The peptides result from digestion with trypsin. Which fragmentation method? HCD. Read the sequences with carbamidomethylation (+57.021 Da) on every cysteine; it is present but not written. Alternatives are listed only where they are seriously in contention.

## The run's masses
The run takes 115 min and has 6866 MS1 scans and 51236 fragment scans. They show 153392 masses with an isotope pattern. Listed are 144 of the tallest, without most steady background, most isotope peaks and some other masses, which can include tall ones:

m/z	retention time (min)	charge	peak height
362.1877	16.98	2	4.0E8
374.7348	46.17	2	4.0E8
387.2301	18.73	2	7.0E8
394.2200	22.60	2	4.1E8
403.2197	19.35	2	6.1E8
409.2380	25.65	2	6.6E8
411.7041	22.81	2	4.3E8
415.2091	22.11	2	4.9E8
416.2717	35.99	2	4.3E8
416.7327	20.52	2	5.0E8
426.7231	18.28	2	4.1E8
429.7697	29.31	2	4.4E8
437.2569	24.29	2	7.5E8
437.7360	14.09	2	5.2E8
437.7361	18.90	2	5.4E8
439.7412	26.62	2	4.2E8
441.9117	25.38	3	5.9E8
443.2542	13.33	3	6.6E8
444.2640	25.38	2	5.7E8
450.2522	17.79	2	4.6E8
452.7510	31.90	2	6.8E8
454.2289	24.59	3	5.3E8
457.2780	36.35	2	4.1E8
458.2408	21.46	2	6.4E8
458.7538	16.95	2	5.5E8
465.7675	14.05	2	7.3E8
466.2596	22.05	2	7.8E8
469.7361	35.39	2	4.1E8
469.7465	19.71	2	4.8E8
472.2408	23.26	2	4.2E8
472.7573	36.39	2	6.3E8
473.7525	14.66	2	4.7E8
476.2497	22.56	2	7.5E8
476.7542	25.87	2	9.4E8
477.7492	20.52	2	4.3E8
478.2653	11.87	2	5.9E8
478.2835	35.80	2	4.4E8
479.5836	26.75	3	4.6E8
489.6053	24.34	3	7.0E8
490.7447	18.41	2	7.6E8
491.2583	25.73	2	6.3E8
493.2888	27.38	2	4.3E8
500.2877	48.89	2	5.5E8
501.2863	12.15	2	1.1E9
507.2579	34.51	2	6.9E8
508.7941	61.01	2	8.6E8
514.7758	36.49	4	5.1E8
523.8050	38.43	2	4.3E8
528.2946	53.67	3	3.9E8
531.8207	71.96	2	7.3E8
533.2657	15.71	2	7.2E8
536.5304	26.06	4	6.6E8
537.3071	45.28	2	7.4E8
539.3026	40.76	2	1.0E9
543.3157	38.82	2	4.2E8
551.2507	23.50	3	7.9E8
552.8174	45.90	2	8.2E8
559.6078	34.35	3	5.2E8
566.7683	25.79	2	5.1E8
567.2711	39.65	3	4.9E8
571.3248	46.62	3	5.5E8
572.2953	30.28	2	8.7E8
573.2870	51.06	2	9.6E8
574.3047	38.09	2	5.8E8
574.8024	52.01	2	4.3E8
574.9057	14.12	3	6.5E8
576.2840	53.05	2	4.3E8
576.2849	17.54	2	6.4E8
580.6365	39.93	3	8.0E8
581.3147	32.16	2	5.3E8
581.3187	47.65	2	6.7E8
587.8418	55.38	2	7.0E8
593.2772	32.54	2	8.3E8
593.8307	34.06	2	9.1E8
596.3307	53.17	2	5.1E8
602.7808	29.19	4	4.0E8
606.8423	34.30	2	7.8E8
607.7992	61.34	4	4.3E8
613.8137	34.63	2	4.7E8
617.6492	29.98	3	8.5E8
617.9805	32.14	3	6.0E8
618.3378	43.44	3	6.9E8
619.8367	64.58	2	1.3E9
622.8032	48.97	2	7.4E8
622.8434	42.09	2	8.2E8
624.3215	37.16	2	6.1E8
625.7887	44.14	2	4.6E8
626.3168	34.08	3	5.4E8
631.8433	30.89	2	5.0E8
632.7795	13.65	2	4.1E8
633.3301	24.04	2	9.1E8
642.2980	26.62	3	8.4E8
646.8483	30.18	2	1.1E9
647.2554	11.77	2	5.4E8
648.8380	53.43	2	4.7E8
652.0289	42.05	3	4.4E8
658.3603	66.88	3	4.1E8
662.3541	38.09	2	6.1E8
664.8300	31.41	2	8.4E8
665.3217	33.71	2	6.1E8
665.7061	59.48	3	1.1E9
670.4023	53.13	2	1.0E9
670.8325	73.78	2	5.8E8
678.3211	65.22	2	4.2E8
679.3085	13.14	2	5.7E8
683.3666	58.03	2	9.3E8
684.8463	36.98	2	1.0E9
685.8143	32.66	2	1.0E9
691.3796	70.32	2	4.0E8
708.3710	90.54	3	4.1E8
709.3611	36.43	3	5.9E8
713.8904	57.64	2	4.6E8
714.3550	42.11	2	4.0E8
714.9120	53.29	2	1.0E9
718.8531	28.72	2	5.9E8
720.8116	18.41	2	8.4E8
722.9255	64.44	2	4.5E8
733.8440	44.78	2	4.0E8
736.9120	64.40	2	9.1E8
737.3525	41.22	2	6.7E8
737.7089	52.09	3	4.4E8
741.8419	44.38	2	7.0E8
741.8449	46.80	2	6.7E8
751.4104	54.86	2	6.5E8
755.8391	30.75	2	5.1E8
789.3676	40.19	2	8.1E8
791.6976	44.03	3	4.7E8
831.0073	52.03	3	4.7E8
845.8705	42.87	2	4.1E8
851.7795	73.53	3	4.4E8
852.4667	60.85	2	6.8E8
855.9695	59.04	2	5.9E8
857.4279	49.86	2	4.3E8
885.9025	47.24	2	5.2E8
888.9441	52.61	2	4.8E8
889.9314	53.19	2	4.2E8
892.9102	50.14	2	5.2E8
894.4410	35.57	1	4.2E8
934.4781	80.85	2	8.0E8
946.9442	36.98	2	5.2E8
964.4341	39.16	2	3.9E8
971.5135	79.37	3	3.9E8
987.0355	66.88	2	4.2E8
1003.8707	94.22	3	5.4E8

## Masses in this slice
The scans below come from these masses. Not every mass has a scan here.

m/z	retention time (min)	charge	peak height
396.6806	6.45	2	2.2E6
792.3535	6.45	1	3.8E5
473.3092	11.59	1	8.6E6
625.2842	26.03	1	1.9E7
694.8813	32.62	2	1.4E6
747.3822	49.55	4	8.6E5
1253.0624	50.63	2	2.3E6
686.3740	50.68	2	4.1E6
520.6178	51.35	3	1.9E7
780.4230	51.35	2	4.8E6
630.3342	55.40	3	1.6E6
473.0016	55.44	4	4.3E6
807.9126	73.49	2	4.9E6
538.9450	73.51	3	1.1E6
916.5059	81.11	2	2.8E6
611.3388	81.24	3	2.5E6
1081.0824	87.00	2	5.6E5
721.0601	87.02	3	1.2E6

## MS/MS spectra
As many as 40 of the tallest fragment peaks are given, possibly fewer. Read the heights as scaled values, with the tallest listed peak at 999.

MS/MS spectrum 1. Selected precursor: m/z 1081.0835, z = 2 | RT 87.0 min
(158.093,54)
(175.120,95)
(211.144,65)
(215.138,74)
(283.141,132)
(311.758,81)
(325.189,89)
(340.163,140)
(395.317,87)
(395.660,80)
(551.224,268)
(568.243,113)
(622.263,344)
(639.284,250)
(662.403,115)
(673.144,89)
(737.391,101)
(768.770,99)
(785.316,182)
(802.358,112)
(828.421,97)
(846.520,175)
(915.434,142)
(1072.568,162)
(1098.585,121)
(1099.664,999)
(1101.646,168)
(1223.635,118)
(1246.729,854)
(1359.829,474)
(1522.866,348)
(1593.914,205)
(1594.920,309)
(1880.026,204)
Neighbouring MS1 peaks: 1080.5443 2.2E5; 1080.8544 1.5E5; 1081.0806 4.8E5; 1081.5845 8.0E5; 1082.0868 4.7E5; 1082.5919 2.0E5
Ranked matches:
* PGQGNNAYIFPGVALGAVLFR (prob. 0.99)
Assigned peaks: 158.093 [y1-NH3] | 175.120 [y1] | 283.141 [b3] | 325.189 [int(PGVA)] | 340.163 [b4] | 551.224 [b6-NH3] | 568.243 [b6] | 622.263 [b7-NH3] | 639.284 [b7] | 662.403 [y6] | 785.316 [b8-NH3] | 802.358 [b8] | 846.520 [y8] | 915.434 [b9] | 1072.568 [prec-NH3++] | 1099.664 [y11] | 1246.729 [y12] | 1359.829 [y13] | 1522.866 [y14] | 1593.914 [y15] | 1594.920 [y15 iso1]

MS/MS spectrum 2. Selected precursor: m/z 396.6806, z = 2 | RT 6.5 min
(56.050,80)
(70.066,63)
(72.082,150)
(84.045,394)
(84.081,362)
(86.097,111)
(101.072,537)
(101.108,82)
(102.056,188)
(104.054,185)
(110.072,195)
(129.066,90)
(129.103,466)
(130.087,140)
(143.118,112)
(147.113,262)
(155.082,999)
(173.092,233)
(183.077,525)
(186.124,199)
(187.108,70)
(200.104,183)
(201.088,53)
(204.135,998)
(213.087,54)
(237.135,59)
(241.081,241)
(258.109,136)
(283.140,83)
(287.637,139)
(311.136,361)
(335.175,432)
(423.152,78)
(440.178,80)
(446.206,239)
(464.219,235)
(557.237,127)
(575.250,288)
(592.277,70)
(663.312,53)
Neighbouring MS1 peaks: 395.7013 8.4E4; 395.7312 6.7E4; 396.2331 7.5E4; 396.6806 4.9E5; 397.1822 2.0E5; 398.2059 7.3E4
Ranked matches:
* EAQEMGK (prob. 0.99)
Assigned peaks: 84.045 [E-H2O immonium] | 84.081 [K-NH3 immonium] | 101.072 [Q immonium] | 101.108 [K immonium] | 102.056 [a1] | 104.054 [M immonium] | 129.103 [y1-H2O] | 130.087 [y1-NH3] | 147.113 [y1] | 173.092 [a2] | 183.077 [b2-H2O] | 186.124 [y2-H2O] | 187.108 [y2-NH3] | 200.104 [int(AQ)] | 201.088 [b2] | 204.135 [y2] | 258.109 [int(QE)] | 287.637 [y5-H2O++] | 311.136 [b3-H2O] | 335.175 [y3] | 440.178 [b4-H2O] | 446.206 [y4-H2O] | 464.219 [y4] | 575.250 [y5-NH3] | 592.277 [y5] | 663.312 [y6]

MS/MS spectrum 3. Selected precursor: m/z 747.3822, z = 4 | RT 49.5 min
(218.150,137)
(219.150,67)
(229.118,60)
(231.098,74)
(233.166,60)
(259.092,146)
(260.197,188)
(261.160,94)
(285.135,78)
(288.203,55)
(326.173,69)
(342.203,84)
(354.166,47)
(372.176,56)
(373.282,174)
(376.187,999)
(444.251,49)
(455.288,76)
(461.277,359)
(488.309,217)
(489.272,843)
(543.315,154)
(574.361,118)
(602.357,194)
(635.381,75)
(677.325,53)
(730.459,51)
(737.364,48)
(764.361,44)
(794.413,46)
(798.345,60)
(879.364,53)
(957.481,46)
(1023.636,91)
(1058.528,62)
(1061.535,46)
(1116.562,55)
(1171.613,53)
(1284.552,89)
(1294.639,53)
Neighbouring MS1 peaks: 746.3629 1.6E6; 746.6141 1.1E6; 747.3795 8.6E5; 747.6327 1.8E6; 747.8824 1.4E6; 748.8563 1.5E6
Ranked matches:
* EEIVFHPEIAEHSPTVLTYNHPIDAK (prob. 0.90)
Assigned peaks: 218.150 [y2] | 231.098 [a2] | 259.092 [b2] | 354.166 [b3-H2O] | 372.176 [b3] | 543.315 [y5] | 737.364 [b6-H2O] | 794.413 [y7] | 957.481 [y8] | 1058.528 [y9] | 1116.562 [y20++] | 1171.613 [y10] | 1294.639 [b11]

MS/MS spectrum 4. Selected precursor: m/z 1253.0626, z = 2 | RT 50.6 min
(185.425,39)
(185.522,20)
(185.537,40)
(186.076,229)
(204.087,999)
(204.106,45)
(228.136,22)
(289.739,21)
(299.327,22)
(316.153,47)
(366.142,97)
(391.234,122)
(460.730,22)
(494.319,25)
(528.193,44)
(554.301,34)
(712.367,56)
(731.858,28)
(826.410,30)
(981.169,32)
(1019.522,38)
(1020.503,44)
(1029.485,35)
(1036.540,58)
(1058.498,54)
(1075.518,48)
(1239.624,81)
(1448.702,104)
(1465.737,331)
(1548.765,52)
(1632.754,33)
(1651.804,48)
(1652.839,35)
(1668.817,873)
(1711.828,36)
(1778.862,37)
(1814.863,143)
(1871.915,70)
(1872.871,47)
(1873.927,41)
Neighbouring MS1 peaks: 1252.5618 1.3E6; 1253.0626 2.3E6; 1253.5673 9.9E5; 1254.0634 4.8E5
Ranked matches:
* SDLNPLN(+1038.38)GTYPFK isolated at M+1 (prob. 0.90)
Assigned peaks: 186.076 [HexNAc-H2O oxonium] | 204.087 [HexNAc oxonium] | 228.136 [int(LN)] | 316.153 [b3] | 366.142 [HexHexNAc oxonium] | 391.234 [y3] | 528.193 [Hex2HexNAc oxonium] | 554.301 [y4] | 712.367 [y6] | 826.410 [y7] | 1019.522 [y9-NH3] | 1036.540 [y9] | 1058.498 [b10-NH3] | 1075.518 [b10] | 1465.737 [Y0] | 1668.817 [Y1] | 1814.863 [Y1+Fuc] | 1871.915 [Y2]

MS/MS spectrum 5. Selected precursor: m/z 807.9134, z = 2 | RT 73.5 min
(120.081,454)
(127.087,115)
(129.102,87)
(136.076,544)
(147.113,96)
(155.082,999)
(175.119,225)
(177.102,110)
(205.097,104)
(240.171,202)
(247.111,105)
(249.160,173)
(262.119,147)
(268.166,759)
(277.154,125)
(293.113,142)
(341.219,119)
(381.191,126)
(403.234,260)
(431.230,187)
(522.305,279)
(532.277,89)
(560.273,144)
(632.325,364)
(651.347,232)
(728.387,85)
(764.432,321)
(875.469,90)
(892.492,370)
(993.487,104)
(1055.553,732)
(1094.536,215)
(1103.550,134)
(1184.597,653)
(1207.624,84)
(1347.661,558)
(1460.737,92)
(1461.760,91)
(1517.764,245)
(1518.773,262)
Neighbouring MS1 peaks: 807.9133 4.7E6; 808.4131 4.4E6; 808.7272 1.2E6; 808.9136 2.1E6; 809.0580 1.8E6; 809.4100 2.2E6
Ranked matches:
* PGLYEYQLESLFR (prob. 0.99)
Assigned peaks: 120.081 [F immonium] | 127.087 [a2] | 136.076 [Y immonium] | 155.082 [b2] | 175.119 [y1] | 240.171 [a3] | 249.160 [int(LY-CO)] | 268.166 [b3] | 277.154 [int(LY)] | 293.113 [int(YE)] | 403.234 [a4] | 431.230 [b4] | 522.305 [y4] | 532.277 [a5] | 560.273 [b5] | 651.347 [y5] | 764.432 [y6] | 875.469 [y7-NH3] | 892.492 [y7] | 1055.553 [y8] | 1184.597 [y9] | 1347.661 [y10] | 1460.737 [y11] | 1517.764 [y12] | 1518.773 [y12 iso1]

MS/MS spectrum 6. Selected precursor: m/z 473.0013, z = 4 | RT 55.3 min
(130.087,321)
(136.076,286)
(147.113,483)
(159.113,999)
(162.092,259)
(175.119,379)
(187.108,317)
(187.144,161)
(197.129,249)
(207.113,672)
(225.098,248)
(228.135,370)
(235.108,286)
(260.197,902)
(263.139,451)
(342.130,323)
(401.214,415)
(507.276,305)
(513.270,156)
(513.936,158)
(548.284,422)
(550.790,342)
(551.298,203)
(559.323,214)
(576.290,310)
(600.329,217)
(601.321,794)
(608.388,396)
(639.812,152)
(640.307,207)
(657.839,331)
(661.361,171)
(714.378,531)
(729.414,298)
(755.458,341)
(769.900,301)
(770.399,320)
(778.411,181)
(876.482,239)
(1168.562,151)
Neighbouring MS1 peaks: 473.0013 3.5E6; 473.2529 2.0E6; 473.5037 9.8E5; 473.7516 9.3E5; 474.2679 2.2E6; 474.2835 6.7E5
Ranked matches:
* FSVQLDVSHFKPEDLK (prob. 0.99)
Assigned peaks: 130.087 [y1-NH3] | 147.113 [y1] | 159.113 [int(SV-CO)] | 187.108 [int(SV)] | 207.113 [a2] | 225.098 [int(SH)] | 228.135 [int(VQ)] | 235.108 [b2] | 260.197 [y2] | 342.130 [int(PED)] | 507.276 [y8++] | 550.790 [y9++] | 600.329 [y10++] | 601.321 [y5] | 657.839 [y11++] | 714.378 [y12++] | 729.414 [y6] | 769.900 [y13-NH3++] | 770.399 [y13-NH3++ iso1] | 778.411 [y13++] | 876.482 [y7]

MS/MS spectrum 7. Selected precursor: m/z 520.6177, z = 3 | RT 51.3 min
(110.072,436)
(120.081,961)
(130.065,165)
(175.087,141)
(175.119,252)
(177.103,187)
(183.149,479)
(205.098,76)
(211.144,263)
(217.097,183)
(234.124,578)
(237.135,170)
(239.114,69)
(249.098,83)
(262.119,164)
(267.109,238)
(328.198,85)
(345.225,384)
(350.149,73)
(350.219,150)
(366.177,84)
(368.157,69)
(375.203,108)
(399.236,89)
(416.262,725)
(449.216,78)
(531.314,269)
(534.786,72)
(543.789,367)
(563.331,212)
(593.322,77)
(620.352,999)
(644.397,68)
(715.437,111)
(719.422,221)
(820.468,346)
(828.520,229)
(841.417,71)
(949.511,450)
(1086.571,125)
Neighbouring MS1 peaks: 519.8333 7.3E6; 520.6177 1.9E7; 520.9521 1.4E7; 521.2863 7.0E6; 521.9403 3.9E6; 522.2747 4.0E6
Ranked matches:
* NFLVHETVGFAGIR (prob. 0.99)
Assigned peaks: 110.072 [H immonium] | 120.081 [F immonium] | 175.119 [y1] | 177.103 [int(GF-CO)] | 205.098 [int(GF)] | 234.124 [a2] | 237.135 [int(VH)] | 239.114 [int(HE-CO)] | 249.098 [int(HE-H2O)] | 262.119 [b2] | 267.109 [int(HE)] | 328.198 [y3-NH3] | 345.225 [y3] | 350.149 [int(HET-H2O)] | 350.219 [int(LVH)] | 366.177 [int(VHE)] | 368.157 [int(HET)] | 375.203 [b3] | 399.236 [y4-NH3] | 416.262 [y4] | 534.786 [y10-H2O++] | 543.789 [y10++] | 563.331 [y5] | 593.322 [y11++] | 620.352 [y6] | 719.422 [y7] | 820.468 [y8] | 841.417 [b7] | 949.511 [y9] | 1086.571 [y10]

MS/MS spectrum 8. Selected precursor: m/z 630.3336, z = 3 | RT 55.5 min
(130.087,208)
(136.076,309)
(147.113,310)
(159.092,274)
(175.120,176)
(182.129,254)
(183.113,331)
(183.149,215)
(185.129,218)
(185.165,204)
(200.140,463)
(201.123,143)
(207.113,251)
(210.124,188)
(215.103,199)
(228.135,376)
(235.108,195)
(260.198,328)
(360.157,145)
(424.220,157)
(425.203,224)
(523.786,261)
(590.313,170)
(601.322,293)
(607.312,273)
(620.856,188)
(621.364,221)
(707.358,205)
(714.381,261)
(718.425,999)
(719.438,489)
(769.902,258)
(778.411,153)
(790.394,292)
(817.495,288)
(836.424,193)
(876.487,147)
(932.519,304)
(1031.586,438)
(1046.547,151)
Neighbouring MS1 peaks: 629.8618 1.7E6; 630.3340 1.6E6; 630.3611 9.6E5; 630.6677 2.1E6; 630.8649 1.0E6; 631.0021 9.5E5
The same neutral mass as scan 6, in a different charge state and at about the same time. The peaks in common include scan 6's b2, y1, y2, y5, y7, y12++ and y13++.
Ranked matches:
* FSVQLDVSHFKPEDLK (prob. 0.90)
Assigned peaks: 130.087 [y1-NH3] | 147.113 [y1] | 207.113 [a2] | 235.108 [b2] | 260.198 [y2] | 601.322 [y5] | 714.381 [y12++] | 769.902 [y13-NH3++] | 778.411 [y13++] | 876.487 [y7]
Likely also present: QVVDVPSFIVR (2+), giving 175.120 [y1] | 228.135 [b2] | 718.425 [y6] | 817.495 [y7] | 932.519 [y8] | 1031.586 [y9]

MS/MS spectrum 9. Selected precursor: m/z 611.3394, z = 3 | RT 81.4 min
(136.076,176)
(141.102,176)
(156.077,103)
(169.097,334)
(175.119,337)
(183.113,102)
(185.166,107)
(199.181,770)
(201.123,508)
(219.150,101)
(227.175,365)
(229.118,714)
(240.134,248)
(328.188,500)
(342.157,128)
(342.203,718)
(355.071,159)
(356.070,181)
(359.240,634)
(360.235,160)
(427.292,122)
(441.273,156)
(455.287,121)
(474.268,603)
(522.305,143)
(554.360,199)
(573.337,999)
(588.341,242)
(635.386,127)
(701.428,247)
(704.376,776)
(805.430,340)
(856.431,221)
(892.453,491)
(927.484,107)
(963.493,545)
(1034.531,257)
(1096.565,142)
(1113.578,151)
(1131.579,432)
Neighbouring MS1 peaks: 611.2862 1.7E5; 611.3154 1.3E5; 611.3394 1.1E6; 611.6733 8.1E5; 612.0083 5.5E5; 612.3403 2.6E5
Ranked matches:
* LLDIVFPAASTMVDIAR (prob. 0.99)
Assigned peaks: 141.102 [int(PA-CO)] | 169.097 [int(PA)] | 175.119 [y1] | 199.181 [a2] | 201.123 [int(LD-CO)] | 227.175 [b2] | 229.118 [int(LD)] | 240.134 [int(PAA)] | 328.188 [int(DIV)] | 342.203 [b3] | 359.240 [y3] | 427.292 [a4] | 441.273 [int(LDIV)] | 455.287 [b4] | 474.268 [y4] | 554.360 [b5] | 573.337 [y5] | 701.428 [b6] | 704.376 [y6] | 805.430 [y7] | 892.453 [y8] | 963.493 [y9] | 1034.531 [y10] | 1113.578 [y11-H2O] | 1131.579 [y11]

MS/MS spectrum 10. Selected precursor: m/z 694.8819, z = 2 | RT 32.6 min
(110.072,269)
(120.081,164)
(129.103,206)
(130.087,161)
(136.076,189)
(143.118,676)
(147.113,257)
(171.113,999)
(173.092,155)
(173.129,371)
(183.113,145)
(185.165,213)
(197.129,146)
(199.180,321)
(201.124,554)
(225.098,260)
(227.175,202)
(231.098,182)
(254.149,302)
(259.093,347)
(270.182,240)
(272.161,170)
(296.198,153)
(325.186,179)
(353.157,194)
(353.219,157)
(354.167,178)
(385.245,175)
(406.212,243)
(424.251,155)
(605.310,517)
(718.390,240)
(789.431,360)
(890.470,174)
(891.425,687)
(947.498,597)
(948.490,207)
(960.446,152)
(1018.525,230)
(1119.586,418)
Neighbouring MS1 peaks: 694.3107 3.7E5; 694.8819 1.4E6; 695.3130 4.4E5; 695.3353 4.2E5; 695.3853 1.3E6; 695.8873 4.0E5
Ranked matches:
* AVVTAGTAIAQCVK (prob. 0.99)
Assigned peaks: 129.103 [y1-H2O] | 130.087 [y1-NH3] | 143.118 [a2] | 147.113 [y1] | 171.113 [b2] | 173.092 [int(TA)] | 173.129 [int(VT-CO)] | 183.113 [int(VT-H2O)] | 201.124 [int(VT)] | 254.149 [int(VTA-H2O)] | 270.182 [b3] | 272.161 [int(VTA)] | 353.219 [b4-H2O] | 406.212 [y3] | 424.251 [b5-H2O] | 605.310 [y5] | 718.390 [y6] | 789.431 [y7] | 890.470 [y8] | 947.498 [y9] | 1119.586 [y11]

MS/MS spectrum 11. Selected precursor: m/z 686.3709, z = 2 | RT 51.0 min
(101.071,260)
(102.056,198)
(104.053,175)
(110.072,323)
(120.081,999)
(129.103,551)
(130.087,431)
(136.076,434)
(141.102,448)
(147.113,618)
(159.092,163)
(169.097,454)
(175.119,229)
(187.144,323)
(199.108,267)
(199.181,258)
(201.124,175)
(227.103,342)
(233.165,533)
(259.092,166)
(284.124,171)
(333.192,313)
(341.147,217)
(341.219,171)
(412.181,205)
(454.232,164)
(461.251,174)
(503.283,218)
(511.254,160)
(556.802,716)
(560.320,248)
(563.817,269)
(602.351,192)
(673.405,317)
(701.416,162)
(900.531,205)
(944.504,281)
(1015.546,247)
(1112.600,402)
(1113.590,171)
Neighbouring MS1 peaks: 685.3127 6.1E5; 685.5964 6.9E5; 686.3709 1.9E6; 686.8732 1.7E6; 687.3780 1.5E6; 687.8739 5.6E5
Ranked matches:
* GTSPENIIVQWK (prob. 0.99)
Assigned peaks: 101.071 [Q immonium] | 102.056 [E immonium] | 129.103 [y1-H2O] | 130.087 [y1-NH3] | 147.113 [y1] | 159.092 [W immonium] | 333.192 [y2] | 341.147 [int(PEN)] | 341.219 [int(NII)] | 454.232 [int(PENI)] | 461.251 [y3] | 560.320 [y4] | 563.817 [y9++] | 673.405 [y5] | 900.531 [y7]

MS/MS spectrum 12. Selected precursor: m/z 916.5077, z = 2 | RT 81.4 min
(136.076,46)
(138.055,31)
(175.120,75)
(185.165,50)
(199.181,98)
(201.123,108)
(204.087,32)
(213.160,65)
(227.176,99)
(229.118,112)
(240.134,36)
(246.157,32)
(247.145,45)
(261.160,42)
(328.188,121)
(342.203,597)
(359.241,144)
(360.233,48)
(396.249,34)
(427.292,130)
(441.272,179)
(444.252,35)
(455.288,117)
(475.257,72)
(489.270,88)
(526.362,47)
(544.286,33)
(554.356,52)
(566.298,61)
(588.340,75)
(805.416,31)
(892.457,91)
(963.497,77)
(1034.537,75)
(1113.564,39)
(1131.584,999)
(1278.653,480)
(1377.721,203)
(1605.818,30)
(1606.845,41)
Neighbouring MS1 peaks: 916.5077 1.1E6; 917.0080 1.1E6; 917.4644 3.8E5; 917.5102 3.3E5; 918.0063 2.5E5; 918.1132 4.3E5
The same neutral mass as scan 9, in a different charge state and at about the same time. Recurring here: that scan's b4, b5, y1, y3, y8, y9, y10 and y11.
Ranked matches:
* LLDIVFPAASTMVDIAR (prob. 0.99)
Assigned peaks: 175.120 [y1] | 185.165 [int(IV-CO)] | 199.181 [a2] | 201.123 [int(LD-CO)] | 213.160 [int(IV)] | 227.176 [b2] | 229.118 [int(LD)] | 240.134 [int(PAA)] | 246.157 [y2] | 247.145 [int(VF)] | 328.188 [int(DIV)] | 342.203 [b3] | 359.241 [y3] | 427.292 [a4] | 441.272 [int(LDIV)] | 455.288 [b4] | 475.257 [int(DIVF)] | 526.362 [a5] | 554.356 [b5] | 566.298 [y11++] | 892.457 [y8] | 963.497 [y9] | 1034.537 [y10] | 1113.564 [y11-H2O] | 1131.584 [y11] | 1278.653 [y12] | 1377.721 [y13]

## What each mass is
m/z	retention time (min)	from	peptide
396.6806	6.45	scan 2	EAQEMGK
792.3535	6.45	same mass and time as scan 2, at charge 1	EAQEMGK
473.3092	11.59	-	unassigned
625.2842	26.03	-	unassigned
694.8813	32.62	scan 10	AVVTAGTAIAQCVK
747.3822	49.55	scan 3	EEIVFHPEIAEHSPTVLTYNHPIDAK
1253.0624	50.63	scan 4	SDLNPLN(+1038.38)GTYPFK isolated at M+1
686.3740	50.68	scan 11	GTSPENIIVQWK
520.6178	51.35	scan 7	NFLVHETVGFAGIR
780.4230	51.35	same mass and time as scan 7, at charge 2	NFLVHETVGFAGIR
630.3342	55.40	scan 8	FSVQLDVSHFKPEDLK
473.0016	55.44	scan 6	FSVQLDVSHFKPEDLK
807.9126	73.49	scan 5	PGLYEYQLESLFR
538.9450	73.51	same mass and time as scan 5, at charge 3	PGLYEYQLESLFR
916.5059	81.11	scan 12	LLDIVFPAASTMVDIAR
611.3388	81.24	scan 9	LLDIVFPAASTMVDIAR
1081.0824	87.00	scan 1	PGQGNNAYIFPGVALGAVLFR
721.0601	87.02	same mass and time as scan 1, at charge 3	PGQGNNAYIFPGVALGAVLFR